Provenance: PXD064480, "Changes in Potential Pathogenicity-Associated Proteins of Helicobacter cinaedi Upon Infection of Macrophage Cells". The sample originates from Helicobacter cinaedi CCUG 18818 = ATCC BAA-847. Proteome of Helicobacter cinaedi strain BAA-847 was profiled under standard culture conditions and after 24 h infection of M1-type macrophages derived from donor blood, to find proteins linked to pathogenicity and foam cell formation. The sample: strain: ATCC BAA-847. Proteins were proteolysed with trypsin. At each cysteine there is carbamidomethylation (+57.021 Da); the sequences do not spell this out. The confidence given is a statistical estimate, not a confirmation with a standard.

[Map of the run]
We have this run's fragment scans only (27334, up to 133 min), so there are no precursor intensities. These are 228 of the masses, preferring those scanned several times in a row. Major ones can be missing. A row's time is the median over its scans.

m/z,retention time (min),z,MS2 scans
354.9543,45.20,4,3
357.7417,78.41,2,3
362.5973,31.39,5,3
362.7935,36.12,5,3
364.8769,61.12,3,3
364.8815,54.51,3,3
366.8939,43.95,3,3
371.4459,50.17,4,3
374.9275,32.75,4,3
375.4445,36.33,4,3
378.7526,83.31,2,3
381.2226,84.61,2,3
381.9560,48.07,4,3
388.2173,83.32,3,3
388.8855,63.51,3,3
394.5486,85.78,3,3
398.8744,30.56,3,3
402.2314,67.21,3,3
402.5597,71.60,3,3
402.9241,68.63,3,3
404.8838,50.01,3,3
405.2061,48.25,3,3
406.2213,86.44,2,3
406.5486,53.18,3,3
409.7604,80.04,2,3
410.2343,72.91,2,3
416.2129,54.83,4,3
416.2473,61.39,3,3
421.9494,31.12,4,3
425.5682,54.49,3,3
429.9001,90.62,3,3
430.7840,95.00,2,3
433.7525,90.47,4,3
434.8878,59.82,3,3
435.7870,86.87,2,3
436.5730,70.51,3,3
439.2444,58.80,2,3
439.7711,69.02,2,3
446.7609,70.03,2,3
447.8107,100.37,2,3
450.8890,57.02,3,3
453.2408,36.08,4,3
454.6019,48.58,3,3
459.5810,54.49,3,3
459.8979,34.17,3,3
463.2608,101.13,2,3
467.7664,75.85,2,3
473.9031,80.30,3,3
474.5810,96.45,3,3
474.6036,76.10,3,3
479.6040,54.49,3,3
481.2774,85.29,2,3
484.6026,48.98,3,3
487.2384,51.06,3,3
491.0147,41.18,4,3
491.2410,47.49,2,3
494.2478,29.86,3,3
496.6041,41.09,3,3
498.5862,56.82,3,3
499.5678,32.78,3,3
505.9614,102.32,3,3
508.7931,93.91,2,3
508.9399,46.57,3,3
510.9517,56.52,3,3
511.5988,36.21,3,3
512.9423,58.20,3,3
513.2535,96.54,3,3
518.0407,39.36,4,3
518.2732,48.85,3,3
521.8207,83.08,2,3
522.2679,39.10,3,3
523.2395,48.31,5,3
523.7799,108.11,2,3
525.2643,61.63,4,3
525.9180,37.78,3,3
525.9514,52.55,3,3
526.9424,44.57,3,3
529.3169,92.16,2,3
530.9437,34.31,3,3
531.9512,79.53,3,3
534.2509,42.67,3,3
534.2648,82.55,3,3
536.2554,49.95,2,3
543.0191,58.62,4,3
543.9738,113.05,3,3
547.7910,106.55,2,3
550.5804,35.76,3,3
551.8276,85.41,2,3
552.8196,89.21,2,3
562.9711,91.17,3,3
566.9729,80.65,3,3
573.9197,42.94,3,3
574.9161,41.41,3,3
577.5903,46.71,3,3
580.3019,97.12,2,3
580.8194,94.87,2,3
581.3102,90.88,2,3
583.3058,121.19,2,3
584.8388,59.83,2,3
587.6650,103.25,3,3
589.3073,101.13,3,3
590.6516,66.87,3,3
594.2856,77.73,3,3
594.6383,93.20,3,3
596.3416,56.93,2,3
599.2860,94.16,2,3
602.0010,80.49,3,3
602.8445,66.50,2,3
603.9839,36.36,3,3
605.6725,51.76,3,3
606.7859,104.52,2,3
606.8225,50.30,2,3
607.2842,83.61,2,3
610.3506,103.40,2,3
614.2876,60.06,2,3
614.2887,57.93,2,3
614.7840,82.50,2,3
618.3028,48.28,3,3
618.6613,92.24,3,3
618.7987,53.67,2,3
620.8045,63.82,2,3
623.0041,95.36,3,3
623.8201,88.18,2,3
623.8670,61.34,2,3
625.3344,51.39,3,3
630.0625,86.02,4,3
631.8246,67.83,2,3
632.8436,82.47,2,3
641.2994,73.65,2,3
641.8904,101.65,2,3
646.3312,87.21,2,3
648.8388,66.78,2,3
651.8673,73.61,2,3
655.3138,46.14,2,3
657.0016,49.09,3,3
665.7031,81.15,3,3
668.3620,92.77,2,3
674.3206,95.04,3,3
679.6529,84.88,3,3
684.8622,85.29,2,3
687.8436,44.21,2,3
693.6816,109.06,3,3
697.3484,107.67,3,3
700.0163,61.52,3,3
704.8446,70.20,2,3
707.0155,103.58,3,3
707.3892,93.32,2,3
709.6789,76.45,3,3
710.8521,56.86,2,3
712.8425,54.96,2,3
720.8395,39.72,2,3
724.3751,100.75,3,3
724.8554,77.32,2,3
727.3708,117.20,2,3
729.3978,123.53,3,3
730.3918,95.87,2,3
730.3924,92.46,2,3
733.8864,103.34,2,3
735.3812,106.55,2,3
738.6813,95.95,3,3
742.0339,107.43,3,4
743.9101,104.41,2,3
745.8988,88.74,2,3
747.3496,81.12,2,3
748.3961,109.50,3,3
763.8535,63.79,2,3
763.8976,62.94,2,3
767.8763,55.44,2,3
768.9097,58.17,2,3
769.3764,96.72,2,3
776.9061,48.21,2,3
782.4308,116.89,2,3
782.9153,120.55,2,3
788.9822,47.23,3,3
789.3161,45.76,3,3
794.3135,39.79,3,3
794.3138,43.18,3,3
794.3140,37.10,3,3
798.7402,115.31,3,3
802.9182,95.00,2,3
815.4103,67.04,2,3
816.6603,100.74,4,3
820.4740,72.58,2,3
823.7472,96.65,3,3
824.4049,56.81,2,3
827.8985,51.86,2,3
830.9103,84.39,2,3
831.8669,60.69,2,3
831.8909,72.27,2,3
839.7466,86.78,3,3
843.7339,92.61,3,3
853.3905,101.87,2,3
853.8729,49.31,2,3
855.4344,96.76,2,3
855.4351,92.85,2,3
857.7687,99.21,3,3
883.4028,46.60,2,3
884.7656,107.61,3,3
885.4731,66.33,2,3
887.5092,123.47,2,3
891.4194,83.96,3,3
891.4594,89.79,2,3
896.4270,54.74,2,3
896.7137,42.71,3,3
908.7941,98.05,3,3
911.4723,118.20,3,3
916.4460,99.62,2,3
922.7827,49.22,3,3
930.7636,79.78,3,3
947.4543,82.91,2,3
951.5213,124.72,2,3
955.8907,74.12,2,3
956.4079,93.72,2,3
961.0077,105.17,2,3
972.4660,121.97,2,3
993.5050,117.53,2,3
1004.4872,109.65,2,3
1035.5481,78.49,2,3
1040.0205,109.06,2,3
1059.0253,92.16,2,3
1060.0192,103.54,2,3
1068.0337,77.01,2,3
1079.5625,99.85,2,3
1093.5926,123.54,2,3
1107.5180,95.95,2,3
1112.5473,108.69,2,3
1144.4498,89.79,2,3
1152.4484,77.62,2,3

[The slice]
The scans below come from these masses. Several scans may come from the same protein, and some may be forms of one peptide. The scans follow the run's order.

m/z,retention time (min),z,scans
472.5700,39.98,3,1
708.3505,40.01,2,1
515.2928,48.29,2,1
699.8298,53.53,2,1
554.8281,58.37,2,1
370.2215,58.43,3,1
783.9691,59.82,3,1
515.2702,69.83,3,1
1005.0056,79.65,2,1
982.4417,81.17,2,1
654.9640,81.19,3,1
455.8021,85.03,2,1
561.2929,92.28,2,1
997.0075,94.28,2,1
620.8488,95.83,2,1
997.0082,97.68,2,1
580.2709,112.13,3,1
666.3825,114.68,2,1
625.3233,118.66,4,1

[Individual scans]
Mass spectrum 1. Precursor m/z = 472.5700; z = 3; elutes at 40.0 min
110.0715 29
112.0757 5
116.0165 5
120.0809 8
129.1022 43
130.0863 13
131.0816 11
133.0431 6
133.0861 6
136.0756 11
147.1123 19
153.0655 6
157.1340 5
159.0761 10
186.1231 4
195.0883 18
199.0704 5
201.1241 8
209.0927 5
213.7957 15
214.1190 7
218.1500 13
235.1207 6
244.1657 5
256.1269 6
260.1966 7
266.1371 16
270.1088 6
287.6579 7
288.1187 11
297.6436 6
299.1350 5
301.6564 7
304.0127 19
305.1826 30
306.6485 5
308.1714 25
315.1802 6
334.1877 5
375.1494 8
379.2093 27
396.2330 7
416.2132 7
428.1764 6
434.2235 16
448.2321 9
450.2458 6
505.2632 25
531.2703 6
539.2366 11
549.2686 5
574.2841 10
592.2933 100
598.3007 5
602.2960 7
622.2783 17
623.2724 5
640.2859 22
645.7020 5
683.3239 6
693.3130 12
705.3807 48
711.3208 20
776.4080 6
Fragment ions:
147.11	y1 +K
218.15	y2 +A
305.18	y3 +S
434.22	y4 +E
505.26	y5 +A
592.29	y6 +S
705.38	y7 +I
776.41	y8 +A
195.09	b2 +GH
308.17	b3 +L
379.21	b4 +A
539.24	b5 +C
640.29	b6 +T
711.32	b7 +A
129.10	y1-H2O
130.09	y1-NH3
201.12	y2-NH3
416.21	y4-H2O
574.28	y6-H2O
602.30	y12-H2O++
622.28	b6-H2O
693.31	b7-H2O
683.32	a7
131.08	internal-SA-CO
159.08	internal-SA
270.11	internal-SAE-H2O
288.12	internal-SAE
375.15	internal-SAES
110.07	imm(H)
133.04	imm(C(cam))
Candidate sequences:
  GHLACTAISAESAK: secure, 99%

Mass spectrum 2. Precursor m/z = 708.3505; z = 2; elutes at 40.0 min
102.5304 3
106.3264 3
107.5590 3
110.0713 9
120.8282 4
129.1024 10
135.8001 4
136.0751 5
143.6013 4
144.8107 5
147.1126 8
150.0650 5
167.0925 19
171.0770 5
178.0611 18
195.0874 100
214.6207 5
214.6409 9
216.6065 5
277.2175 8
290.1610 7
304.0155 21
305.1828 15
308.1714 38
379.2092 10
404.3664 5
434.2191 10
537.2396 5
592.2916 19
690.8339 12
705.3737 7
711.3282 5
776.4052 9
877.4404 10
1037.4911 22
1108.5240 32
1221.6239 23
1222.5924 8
Same neutral mass as scan 1, in a different charge state and at about the same time. Recurring here: that scan's b4, b7, y1, y3, y4, y6, y7 and y8.
Fragment ions:
147.11	y1 +K
305.18	y3 +SA
434.22	y4 +E
592.29	y6 +SA
705.37	y7 +I
776.41	y8 +A
1037.49	y10 +CT
1108.52	y11 +A
1221.62	y12 +L
195.09	b2 +GH
308.17	b3 +L
379.21	b4 +A
711.33	b7 +CTA
129.10	y1-H2O
290.16	b3-H2O
167.09	a2
110.07	imm(H)
Candidate sequences:
  GHLACTAISAESAK: secure, 99%

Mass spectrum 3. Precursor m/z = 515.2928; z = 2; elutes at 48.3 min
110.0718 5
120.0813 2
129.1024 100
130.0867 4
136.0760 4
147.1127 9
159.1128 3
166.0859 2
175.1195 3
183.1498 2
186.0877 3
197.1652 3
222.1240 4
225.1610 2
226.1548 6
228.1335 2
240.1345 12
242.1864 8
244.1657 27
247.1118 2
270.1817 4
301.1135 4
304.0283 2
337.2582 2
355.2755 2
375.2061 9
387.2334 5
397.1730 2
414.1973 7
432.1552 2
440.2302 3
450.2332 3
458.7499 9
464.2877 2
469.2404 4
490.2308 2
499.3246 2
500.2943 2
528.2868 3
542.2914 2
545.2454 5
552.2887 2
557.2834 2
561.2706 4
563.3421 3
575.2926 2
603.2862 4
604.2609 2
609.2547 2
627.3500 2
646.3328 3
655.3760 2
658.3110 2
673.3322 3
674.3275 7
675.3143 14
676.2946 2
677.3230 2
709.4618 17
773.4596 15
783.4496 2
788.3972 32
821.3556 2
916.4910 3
Fragment ions:
147.11	y1 +K
244.17	y2 +P
375.21	y3 +M
490.23	y4 +D
561.27	y5 +A
675.31	y6 +N
788.40	y7 +L
916.49	y8 +K
458.75	y8++
242.19	b2 +LK
655.38	b6
129.10	y1-H2O
130.09	y1-NH3
450.23	y8-NH3++
225.16	b2-NH3
337.26	b3-H2O
226.15	b4-H2O++
301.11	internal-NAD
414.20	internal-LNAD
432.16	internal-NADM
Candidate sequences:
  LKLNADMPK: secure, 99%

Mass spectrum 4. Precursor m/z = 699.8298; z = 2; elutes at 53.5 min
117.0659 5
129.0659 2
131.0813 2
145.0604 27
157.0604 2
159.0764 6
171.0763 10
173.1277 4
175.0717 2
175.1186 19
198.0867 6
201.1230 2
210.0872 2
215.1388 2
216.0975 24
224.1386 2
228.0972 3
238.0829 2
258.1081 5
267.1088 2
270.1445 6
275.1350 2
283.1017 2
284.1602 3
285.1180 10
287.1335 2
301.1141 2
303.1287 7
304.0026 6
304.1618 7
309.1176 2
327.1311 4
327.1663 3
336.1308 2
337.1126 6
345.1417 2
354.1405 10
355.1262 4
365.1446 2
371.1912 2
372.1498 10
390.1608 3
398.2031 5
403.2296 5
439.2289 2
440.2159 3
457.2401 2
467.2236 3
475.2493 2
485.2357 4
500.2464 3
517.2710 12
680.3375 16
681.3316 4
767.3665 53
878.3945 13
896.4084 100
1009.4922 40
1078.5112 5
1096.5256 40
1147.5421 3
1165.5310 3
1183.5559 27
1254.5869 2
Fragment ions:
175.12	y1 +R
304.16	y2 +E
403.23	y3 +V
517.27	y4 +N
680.34	y5 +Y
767.37	y6 +S
896.41	y7 +E
1009.49	y8 +I
1096.53	y9 +S
1183.56	y10 +S
1254.59	y11 +A
145.06	b2 +SG
216.10	b3 +A
303.13	b4 +S
390.16	b5 +S
287.13	y2-NH3
500.25	y4-NH3
878.39	y7-H2O
1078.51	y9-H2O
198.09	b3-H2O
285.12	b4-H2O
372.15	b5-H2O
485.24	b6-H2O
117.07	a2
275.14	a4
129.07	internal-GA
131.08	internal-AS-CO
157.06	internal-SS-H2O
159.08	internal-AS
173.13	internal-SI-CO
175.07	internal-SS
201.12	internal-SI
365.14	internal-SYN
Candidate sequences:
  SGASSIESYNVER: secure, 99%

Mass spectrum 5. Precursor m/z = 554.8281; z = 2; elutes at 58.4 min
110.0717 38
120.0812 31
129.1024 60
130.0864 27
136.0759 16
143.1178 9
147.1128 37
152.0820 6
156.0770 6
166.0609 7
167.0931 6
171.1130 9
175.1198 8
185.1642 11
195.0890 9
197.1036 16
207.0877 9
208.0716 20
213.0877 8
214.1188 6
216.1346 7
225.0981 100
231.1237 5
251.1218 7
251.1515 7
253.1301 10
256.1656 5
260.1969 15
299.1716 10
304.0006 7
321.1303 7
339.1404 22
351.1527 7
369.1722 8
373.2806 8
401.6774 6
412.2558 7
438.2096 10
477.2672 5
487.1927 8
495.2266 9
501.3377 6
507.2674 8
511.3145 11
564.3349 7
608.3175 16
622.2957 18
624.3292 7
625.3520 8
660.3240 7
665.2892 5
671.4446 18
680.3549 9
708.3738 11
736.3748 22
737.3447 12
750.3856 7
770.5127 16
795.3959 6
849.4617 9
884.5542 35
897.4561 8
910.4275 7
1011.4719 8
Fragment ions:
147.11	y1 +K
260.20	y2 +L
373.28	y3 +L
501.34	y4 +Q
671.44	y6 +GL
770.51	y7 +V
884.55	y8 +N
511.31	y9++ +H
225.10	b2 +SH
339.14	b3 +N
438.21	b4 +V
495.23	b5 +G
608.32	b6 +L
736.37	b7 +Q
849.46	b8 +L
129.10	y1-H2O
130.09	y1-NH3
207.09	b2-H2O
321.13	b3-H2O
197.10	a2
708.37	a7
143.12	internal-GL-CO
171.11	internal-GL
214.12	internal-NV
299.17	internal-GLQ
412.26	internal-GLQL
110.07	imm(H)
Candidate sequences:
  SHNVGLQLLK: secure, 99%

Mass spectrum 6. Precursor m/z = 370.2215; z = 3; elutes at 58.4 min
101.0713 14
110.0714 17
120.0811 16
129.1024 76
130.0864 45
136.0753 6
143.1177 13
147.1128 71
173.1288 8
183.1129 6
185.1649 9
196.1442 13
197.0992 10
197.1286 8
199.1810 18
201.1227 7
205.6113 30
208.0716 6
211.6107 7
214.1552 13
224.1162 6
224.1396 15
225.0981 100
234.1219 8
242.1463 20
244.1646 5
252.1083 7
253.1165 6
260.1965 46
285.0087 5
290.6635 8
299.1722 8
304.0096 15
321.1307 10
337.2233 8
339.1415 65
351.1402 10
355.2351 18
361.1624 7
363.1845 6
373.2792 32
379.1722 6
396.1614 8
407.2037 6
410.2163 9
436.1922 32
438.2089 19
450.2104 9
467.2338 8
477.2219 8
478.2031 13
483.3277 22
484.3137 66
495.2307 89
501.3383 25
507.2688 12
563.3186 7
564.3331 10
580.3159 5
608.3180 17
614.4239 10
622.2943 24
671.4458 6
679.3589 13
Same neutral mass as scan 5, at another charge and at about the same time. The peaks in common include scan 5's b4, b5, b6, y1, y2, y3, y4 and y6.
Fragment ions:
147.11	y1 +K
260.20	y2 +L
373.28	y3 +L
501.34	y4 +Q
614.42	y5 +L
671.45	y6 +G
225.10	b2 +SH
339.14	b3 +N
438.21	b4 +V
495.23	b5 +G
608.32	b6 +L
129.10	y1-H2O
130.09	y1-NH3
483.33	y4-H2O
484.31	y4-NH3
321.13	b3-H2O
477.22	b5-H2O
478.20	b5-NH3
410.22	a4
467.23	a5
580.32	a6
224.12	internal-HN-CO
252.11	internal-HN
299.17	internal-GLQ
355.24	internal-LQL
101.07	imm(Q)
110.07	imm(H)
Candidate sequences:
  SHNVGLQLLK: secure, 99%

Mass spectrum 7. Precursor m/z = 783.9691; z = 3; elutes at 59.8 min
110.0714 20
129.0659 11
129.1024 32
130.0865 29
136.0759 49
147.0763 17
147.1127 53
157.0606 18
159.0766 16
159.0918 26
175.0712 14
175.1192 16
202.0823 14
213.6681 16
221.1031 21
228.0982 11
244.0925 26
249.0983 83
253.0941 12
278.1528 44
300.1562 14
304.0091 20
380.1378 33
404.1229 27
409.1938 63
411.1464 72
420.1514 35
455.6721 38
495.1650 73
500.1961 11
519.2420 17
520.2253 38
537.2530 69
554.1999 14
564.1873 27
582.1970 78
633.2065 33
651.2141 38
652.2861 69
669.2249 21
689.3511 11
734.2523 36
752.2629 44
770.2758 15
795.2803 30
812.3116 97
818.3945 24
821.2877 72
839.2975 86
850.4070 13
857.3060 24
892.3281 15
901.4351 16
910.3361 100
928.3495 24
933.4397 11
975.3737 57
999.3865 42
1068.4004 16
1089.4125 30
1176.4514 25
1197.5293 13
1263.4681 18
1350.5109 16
Fragment ions: -
Candidate sequences: no confident match

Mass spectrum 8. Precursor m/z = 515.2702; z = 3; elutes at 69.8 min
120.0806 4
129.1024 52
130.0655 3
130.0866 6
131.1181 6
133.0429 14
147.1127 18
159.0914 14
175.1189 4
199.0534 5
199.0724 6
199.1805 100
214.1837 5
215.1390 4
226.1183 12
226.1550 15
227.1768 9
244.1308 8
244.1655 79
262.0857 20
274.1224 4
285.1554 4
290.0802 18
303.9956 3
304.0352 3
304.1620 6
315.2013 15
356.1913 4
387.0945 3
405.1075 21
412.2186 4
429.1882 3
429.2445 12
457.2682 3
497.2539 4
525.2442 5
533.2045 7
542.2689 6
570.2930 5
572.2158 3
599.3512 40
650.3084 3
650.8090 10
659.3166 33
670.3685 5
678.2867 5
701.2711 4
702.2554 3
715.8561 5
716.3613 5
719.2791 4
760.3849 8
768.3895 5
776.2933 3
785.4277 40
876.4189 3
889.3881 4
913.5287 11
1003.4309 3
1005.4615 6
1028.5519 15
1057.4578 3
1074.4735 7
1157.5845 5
Fragment ions:
147.11	y1 +K
244.17	y2 +P
315.20	y3 +A
429.24	y4 +N
599.35	y6 +GL
785.43	y7 +W
913.53	y8 +K
457.27	y8++
1028.55	y9 +D
1157.58	y10 +E
659.32	y11++ +C
715.86	y12++ +I
227.18	b2 +LI
650.81	b11++
129.10	y1-H2O
130.09	y1-NH3
226.16	y2-H2O
412.22	y4-NH3
768.39	y7-NH3
570.29	y10-H2O++
650.31	y11-H2O++
199.18	a2
244.13	internal-DK
262.09	internal-CE-CO
274.12	internal-IC
285.16	internal-GLN
290.08	internal-CE
356.19	internal-GLNA
387.09	internal-CED-H2O
405.11	internal-CED
533.20	internal-CEDK
133.04	imm(C(cam))
159.09	imm(W)
716.36	y12++ M+1
Candidate sequences:
  LICEDKWGLNAPK: secure, 99%

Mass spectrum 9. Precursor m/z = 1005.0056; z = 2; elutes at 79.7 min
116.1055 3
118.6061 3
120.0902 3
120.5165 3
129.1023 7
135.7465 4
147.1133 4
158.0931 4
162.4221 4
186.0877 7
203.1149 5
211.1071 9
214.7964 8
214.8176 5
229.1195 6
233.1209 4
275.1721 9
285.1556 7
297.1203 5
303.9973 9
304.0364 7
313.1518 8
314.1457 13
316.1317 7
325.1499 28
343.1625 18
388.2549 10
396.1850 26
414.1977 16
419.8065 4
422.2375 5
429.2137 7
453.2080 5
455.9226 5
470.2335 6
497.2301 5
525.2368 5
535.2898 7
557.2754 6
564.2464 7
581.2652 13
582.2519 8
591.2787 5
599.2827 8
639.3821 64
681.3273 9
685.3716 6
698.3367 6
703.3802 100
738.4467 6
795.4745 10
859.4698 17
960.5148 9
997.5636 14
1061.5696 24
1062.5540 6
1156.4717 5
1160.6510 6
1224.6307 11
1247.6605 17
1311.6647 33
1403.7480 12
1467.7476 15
Fragment ions:
147.11	y1 +K
275.17	y3 +GA
388.25	y4 +I
535.29	y5 +M(ox)
703.38	y7 +PA
859.47	y9 +GV
960.51	y10 +T
1061.57	y11 +T
1224.63	y12 +Y
1311.66	y13 +S
1467.75	y15 +GV
229.12	b2 +EV
343.16	b3 +N
414.20	b4 +A
599.28	b6 +QG
698.34	b7 +V
129.10	y1-H2O
639.38	y7-CH4SO
738.45	y8-CH4SO
795.47	y9-CH4SO
997.56	y11-CH4SO
1247.66	y13-CH4SO
1403.75	y15-CH4SO
211.11	b2-H2O
325.15	b3-H2O
396.19	b4-H2O
525.24	b5-NH3
581.27	b6-H2O
582.25	b6-NH3
681.33	b7-NH3
158.09	internal-NA-CO
186.09	internal-NA
285.16	internal-VNA
314.15	internal-NAQ
316.13	internal-PAM(ox)
429.21	internal-PAM(ox)I
557.28	internal-PAM(ox)IGA
Candidate sequences:
  EVNAQGVSYTTGVPAM(ox)IGAK: secure, 99%

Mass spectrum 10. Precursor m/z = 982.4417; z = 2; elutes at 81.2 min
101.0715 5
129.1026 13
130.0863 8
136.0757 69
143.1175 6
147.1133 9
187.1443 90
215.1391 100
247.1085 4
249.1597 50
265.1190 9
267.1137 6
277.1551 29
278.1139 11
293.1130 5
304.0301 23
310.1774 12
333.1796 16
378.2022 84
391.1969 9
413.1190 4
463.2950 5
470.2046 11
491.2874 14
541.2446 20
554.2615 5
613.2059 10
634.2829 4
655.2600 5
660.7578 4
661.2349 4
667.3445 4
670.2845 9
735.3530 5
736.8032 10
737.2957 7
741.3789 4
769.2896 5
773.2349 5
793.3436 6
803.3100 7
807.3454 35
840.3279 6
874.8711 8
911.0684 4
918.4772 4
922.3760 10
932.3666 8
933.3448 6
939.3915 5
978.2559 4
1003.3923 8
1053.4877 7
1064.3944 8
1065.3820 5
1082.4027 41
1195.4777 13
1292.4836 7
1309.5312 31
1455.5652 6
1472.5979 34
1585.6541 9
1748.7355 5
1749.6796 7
Fragment ions:
147.11	y1 +K
310.18	y2 +Y
470.20	y3 +C
541.24	y4 +A
670.28	y5 +E
807.35	y6 +H
922.38	y7 +D
1082.40	y8 +C
1195.48	y9 +I
1309.53	y10 +N
655.26	y10++
1472.60	y11 +Y
736.80	y11++
1585.65	y12 +I
793.34	y12++
1748.74	y13 +Y
874.87	y13++
215.14	b2 +TI
378.20	b3 +Y
491.29	b4 +I
129.10	y1-H2O
130.09	y1-NH3
1064.39	y8-H2O
1065.38	y8-NH3
1292.48	y10-NH3
1455.57	y11-NH3
187.14	a2
463.30	a4
249.16	internal-IY-CO
277.16	internal-IY
278.11	internal-YN
391.20	internal-IYN
554.26	internal-YIYN
136.08	imm(Y)
Candidate sequences:
  TIYIYNICDHEACYK with an M+1 precursor: secure, 99%

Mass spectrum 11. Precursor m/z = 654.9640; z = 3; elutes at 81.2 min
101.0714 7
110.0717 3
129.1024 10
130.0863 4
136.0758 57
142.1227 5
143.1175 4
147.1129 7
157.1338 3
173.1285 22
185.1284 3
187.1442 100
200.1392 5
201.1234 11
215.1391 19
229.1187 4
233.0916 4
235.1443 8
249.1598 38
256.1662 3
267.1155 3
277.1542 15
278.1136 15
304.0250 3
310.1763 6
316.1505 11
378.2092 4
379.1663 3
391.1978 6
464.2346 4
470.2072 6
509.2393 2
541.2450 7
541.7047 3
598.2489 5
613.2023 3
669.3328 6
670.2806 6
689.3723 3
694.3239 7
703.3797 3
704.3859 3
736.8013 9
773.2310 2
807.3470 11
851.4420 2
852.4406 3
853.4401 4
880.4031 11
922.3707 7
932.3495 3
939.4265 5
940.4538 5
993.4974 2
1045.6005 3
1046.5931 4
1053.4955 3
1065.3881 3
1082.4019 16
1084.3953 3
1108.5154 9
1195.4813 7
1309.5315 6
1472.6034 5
Fragment ions:
147.11	y1 +K
310.18	y2 +Y
470.21	y3 +C
541.25	y4 +A
670.28	y5 +E
807.35	y6 +H
922.37	y7 +D
1082.40	y8 +C
541.70	y8++
1195.48	y9 +I
598.25	y9++
1309.53	y10 +N
1472.60	y11 +Y
736.80	y11++
215.14	b2 +TI
129.10	y1-H2O
130.09	y1-NH3
187.14	a2
249.16	internal-IY-CO
277.15	internal-IY
278.11	internal-YN
391.20	internal-IYN
110.07	imm(H)
136.08	imm(Y)
Candidate sequences:
  TIYIYNICDHEACYK: secure, 99%
Looks chimeric with: SIDIWTETSEK/2 at m/z 654.82, with b2 201.12, b3 316.15, y4 464.23, y6 694.32, y7 880.40, y9 1108.52

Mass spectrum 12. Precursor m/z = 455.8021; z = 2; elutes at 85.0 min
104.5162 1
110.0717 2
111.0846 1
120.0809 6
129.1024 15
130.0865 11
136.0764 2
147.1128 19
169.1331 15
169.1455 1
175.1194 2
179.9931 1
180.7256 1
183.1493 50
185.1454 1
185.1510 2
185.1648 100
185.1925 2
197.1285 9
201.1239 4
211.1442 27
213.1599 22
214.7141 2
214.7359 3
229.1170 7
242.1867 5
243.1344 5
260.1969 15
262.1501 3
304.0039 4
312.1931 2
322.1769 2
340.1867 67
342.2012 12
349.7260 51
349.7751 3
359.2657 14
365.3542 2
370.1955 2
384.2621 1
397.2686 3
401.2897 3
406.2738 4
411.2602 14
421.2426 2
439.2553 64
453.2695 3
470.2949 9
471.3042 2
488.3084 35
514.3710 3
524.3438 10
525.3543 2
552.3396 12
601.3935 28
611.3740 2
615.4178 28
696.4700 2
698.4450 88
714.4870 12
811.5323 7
Fragment ions:
147.11	y1 +K
260.20	y2 +L
359.27	y3 +V
488.31	y4 +E
601.39	y5 +I
698.45	y6 +P
349.73	y6++
213.16	b2 +IV
552.34	b5 +PIE
129.10	y1-H2O
130.09	y1-NH3
242.19	y2-H2O
470.29	y4-H2O
185.16	a2
524.34	a5
169.13	internal-VP-CO
183.15	internal-PI-CO
197.13	internal-VP
201.12	internal-EV-CO
211.14	internal-PI
229.12	internal-EV
243.13	internal-IE
322.18	internal-PIE-H2O
340.19	internal-PIE
342.20	internal-IEV
439.26	internal-VPIE
Candidate sequences:
  IVPIEVLK: secure, 98%

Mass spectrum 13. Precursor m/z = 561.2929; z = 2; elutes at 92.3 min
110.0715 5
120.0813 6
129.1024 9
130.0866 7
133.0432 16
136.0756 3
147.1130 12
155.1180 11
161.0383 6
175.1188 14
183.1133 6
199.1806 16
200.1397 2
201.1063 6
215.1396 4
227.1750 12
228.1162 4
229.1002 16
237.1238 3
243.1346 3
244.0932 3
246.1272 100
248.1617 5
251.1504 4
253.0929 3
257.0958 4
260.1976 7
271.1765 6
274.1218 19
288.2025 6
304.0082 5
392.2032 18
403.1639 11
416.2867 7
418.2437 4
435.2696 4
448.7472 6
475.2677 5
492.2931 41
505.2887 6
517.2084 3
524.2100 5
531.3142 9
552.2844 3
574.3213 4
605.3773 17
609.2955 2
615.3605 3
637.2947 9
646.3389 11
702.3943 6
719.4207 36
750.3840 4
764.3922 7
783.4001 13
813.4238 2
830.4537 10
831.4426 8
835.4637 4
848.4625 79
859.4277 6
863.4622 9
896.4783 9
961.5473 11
Fragment ions:
175.12	y1 +R
288.20	y2 +L
435.27	y3 +F
492.29	y4 +G
605.38	y5 +I
719.42	y6 +N
848.46	y7 +E
961.55	y8 +L
274.12	b2 +CL
403.16	b3 +E
517.21	b4 +N
271.18	y2-NH3
418.24	y3-NH3
475.27	y4-NH3
702.39	y6-NH3
830.45	y7-H2O
831.44	y7-NH3
133.04	a1
246.13	a2
552.28	prec-H2O++
215.14	internal-LE-CO
243.13	internal-LE
244.09	internal-EN
120.08	imm(F)
Candidate sequences:
  CLENIGFLR: secure, 99%

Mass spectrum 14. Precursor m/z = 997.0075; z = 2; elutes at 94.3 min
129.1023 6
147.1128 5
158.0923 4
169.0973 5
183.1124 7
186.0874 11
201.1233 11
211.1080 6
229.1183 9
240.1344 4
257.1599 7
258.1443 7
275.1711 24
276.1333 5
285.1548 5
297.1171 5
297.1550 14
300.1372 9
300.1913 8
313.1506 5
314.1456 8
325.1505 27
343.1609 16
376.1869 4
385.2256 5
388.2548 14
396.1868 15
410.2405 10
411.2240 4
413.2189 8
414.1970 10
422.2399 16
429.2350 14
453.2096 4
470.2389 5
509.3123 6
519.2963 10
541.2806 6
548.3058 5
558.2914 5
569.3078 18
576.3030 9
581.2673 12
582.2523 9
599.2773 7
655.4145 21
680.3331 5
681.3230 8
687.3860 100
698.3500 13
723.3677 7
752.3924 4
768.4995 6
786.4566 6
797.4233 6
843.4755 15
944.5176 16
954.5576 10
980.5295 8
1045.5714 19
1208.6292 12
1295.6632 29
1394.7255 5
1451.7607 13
Relative to scan 9, the neutral mass is about 16.00 Da lighter. Shared peaks include scan 9's b2, b3, b4, b6, b7, y1, y3 and y4. Shifted by that mass: that scan's y5 to 519.30, y7 to 687.39, y9 to 843.48, y10 to 944.52, y11 to 1045.57.
Fragment ions:
147.11	y1 +K
275.17	y3 +GA
388.25	y4 +I
519.30	y5 +M
687.39	y7 +PA
786.46	y8 +V
843.48	y9 +G
944.52	y10 +T
1045.57	y11 +T
1208.63	y12 +Y
1295.66	y13 +S
1394.73	y14 +V
1451.76	y15 +G
229.12	b2 +EV
343.16	b3 +N
414.20	b4 +A
599.28	b6 +QG
698.35	b7 +V
129.10	y1-H2O
257.16	y3-H2O
258.14	y3-NH3
211.11	b2-H2O
325.15	b3-H2O
396.19	b4-H2O
581.27	b6-H2O
582.25	b6-NH3
680.33	b7-H2O
681.32	b7-NH3
201.12	a2
158.09	internal-NA-CO
169.10	internal-PA
186.09	internal-NA
285.15	internal-VNA
300.14	internal-PAM
314.15	internal-NAQ
413.22	internal-PAMI
541.28	internal-PAMIGA
Candidate sequences:
  EVNAQGVSYTTGVPAMIGAK: secure, 99%

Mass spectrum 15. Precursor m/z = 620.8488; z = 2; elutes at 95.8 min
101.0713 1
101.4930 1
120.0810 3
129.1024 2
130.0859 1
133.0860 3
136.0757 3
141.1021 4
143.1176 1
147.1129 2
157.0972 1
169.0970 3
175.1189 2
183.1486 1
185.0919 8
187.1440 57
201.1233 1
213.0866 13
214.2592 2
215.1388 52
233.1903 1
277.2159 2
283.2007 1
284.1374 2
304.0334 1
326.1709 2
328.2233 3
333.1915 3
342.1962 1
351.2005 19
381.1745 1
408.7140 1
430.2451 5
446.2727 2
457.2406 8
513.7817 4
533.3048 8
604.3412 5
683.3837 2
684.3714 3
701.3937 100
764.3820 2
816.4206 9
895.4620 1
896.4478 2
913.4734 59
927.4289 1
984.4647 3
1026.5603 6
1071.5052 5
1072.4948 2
Fragment ions:
175.12	y1 +R
333.19	y3 +AS
446.27	y4 +L
533.30	y5 +S
604.34	y6 +A
701.39	y7 +P
351.20	y7++
816.42	y8 +D
408.71	y8++
913.47	y9 +P
457.24	y9++
1026.56	y10 +L
513.78	y10++
215.14	b2 +TL
328.22	b3 +L
683.38	y7-H2O
684.37	y7-NH3
342.20	y7-H2O++
895.46	y9-H2O
896.45	y9-NH3
187.14	a2
141.10	internal-PA-CO
169.10	internal-PA
185.09	internal-PD-CO
201.12	internal-SL
213.09	internal-PD
326.17	internal-LPD
381.17	internal-PDPA
Candidate sequences:
  TLLPDPASLASR: secure, 99%

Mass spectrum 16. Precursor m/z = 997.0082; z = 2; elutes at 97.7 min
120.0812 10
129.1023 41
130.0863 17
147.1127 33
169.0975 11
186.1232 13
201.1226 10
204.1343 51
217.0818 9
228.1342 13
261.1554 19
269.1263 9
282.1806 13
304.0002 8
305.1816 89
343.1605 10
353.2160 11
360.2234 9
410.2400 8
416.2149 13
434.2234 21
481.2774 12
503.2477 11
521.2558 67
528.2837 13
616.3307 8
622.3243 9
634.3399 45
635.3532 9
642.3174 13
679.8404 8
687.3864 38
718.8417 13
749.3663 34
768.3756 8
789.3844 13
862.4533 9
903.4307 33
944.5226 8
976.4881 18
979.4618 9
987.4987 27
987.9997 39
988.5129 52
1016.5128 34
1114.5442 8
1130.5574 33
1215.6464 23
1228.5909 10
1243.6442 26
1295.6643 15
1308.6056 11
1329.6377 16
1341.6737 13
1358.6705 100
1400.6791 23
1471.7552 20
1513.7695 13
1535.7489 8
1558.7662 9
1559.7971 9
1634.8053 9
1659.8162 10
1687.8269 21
Fragment ions:
147.11	y1 +K
204.13	y2 +G
305.18	y3 +T
434.22	y4 +E
521.26	y5 +S
634.34	y6 +I
749.37	y7 +D
862.45	y8 +I
976.49	y9 +N
642.32	b5
789.38	b6 +F
903.43	b7 +N
1016.51	b8 +I
1130.56	b9 +N
1243.64	b10 +I
622.32	b10++
1358.67	b11 +D
679.84	b11++
1471.76	b12 +I
1687.83	b14 +SE
129.10	y1-H2O
130.09	y1-NH3
186.12	y2-H2O
416.21	y4-H2O
503.25	y5-H2O
616.33	y6-H2O
269.13	b2-NH3
1215.65	a10
987.50	prec-H2O++
988.00	prec-NH3++
201.12	internal-IS
217.08	internal-SE
228.13	internal-NI
343.16	internal-NID
120.08	imm(F)
Candidate sequences:
  ERIENFNINIDISETGK with an M+1 precursor: probable, 90%

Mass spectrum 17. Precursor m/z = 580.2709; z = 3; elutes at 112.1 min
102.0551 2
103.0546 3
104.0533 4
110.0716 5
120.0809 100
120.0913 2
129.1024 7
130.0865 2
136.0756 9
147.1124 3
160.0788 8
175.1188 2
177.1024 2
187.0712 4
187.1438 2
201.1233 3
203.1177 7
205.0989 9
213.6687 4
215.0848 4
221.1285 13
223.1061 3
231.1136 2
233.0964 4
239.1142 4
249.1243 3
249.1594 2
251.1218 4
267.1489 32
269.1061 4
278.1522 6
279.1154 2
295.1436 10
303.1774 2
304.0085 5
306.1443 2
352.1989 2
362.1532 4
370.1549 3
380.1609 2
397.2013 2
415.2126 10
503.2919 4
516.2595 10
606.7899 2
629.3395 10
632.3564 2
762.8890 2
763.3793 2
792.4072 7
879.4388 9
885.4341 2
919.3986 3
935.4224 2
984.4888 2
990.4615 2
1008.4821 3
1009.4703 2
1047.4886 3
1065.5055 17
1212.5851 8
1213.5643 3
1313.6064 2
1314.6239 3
Fragment ions:
147.11	y1 +K
278.15	y2 +M
415.21	y3 +H
516.26	y4 +T
629.34	y5 +L
792.41	y6 +Y
879.44	y7 +S
1008.48	y8 +E
1065.51	y9 +G
606.79	y10++ +F
1313.61	y11 +T
295.14	b2 +FF
129.10	y1-H2O
130.09	y1-NH3
397.20	y3-H2O
990.46	y8-H2O
1047.49	y9-H2O
267.15	a2
177.10	internal-FG-CO
187.07	internal-GE
205.10	internal-FG
215.08	internal-MT-H2O
221.13	internal-TF-CO
231.11	internal-TF-H2O
233.10	internal-MT
239.11	internal-TH
249.12	internal-TF
251.12	internal-FM-CO
269.11	internal-HM
279.12	internal-FM
306.14	internal-TFG
352.20	internal-LTH
362.15	internal-FMT-H2O
370.15	internal-THM
380.16	internal-FMT
102.06	imm(E)
104.05	imm(M)
110.07	imm(H)
120.08	imm(F)
136.08	imm(Y)
Candidate sequences:
  FFMTFGESYLTHMK: secure, 99%

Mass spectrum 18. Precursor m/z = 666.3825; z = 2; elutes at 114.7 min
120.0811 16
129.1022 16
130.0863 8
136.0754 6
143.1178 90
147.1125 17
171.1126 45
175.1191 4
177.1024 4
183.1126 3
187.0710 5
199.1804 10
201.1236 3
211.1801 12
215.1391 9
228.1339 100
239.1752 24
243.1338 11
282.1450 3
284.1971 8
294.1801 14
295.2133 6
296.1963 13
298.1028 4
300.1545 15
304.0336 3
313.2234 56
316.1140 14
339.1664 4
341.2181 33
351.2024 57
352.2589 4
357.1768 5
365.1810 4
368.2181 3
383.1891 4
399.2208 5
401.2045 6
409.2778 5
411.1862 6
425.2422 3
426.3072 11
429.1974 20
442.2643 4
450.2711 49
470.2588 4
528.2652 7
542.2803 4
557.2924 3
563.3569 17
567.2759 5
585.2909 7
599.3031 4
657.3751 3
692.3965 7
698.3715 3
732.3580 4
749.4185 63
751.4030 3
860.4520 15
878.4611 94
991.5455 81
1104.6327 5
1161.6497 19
Fragment ions:
147.11	y1 +K
294.18	y2 +F
351.20	y3 +G
450.27	y4 +V
563.36	y5 +I
692.40	y6 +E
749.42	y7 +G
878.46	y8 +E
991.55	y9 +I
1104.63	y10 +L
1161.65	y11 +G
171.11	b2 +GL
228.13	b3 +G
341.22	b4 +L
129.10	y1-H2O
130.09	y1-NH3
860.45	y8-H2O
751.40	b8-H2O
143.12	a2
313.22	a4
657.38	prec-H2O++
187.07	internal-EG
215.14	internal-IE-CO
243.13	internal-IE
282.15	internal-IEG-H2O
284.20	internal-LGL
298.10	internal-EGE-H2O
300.15	internal-IEG
316.11	internal-EGE
399.22	internal-GEIV
429.20	internal-IEGE
120.08	imm(F)
Candidate sequences:
  GLGLIEGEIVGFK: secure, 99%

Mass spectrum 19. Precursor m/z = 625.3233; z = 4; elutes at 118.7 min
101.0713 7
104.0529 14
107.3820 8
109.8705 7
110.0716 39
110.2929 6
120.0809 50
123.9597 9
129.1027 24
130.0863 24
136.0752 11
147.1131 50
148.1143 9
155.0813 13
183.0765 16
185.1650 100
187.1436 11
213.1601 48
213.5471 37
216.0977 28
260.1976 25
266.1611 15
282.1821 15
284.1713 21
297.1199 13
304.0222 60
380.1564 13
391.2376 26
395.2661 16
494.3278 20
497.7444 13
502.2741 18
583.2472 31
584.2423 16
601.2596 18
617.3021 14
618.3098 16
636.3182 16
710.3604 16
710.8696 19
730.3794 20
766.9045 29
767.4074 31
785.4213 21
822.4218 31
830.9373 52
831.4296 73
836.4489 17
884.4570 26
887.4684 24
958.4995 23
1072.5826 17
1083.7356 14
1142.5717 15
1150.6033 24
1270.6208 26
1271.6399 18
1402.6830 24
Fragment ions:
147.11	y1 +K
284.17	y2 +H
502.27	y4 +FA
617.30	y5 +D
730.38	y6 +I
958.50	y8 +EV
785.42	y13++
601.26	b6
129.10	y1-H2O
130.09	y1-NH3
266.16	y2-H2O
884.46	y15-NH3++
183.08	b2-H2O
297.12	b3-H2O
583.25	b6-H2O
584.24	b6-NH3
110.07	imm(H)
120.08	imm(F)
148.11	y1 M+1
Candidate sequences:
  EANTNALNTFLTHLEVIDFAHK: probable, 90%

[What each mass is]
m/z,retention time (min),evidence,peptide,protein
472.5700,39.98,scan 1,GHLACTAISAESAK,LYS1
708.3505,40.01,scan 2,GHLACTAISAESAK,LYS1
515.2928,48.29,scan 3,LKLNADMPK,LYS1
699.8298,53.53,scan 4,SGASSIESYNVER,LYS1
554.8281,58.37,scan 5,SHNVGLQLLK,hisH
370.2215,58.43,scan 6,SHNVGLQLLK,hisH
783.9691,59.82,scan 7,unlabelled,-
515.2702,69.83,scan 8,LICEDKWGLNAPK,LYS1
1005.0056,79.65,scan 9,EVNAQGVSYTTGVPAM(ox)IGAK,LYS1
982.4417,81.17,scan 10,TIYIYNICDHEACYK with an M+1 precursor,LYS1
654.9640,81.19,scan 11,TIYIYNICDHEACYK,LYS1
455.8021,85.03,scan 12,IVPIEVLK,LYS1
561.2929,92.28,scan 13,CLENIGFLR,LYS1
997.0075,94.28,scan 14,EVNAQGVSYTTGVPAMIGAK,LYS1
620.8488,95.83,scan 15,TLLPDPASLASR,LYS1
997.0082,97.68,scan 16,ERIENFNINIDISETGK with an M+1 precursor,atpA
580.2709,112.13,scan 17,FFMTFGESYLTHMK,LYS1
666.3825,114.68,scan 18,GLGLIEGEIVGFK,hisH
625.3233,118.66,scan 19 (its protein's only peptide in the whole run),EANTNALNTFLTHLEVIDFAHK,vapC (rests on one peptide)

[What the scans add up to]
- Scans 1, 2, 3, 4, 8, 9, 10, 11, 12, 13, 14, 15 and 17: 10 peptides of Saccharopine dehydrogenase (LYS1, A0AAI8QG28). These scans cover residues 350-372, 383-402, 423-484 and 535-556 of its 612 residues.
- Scans 5, 6 and 18: 2 peptides of Imidazole glycerol phosphate synthase subunit HisH (hisH, A0AAI8MPD7). These scans cover residues 133-145 and 225-234 of its 240 residues.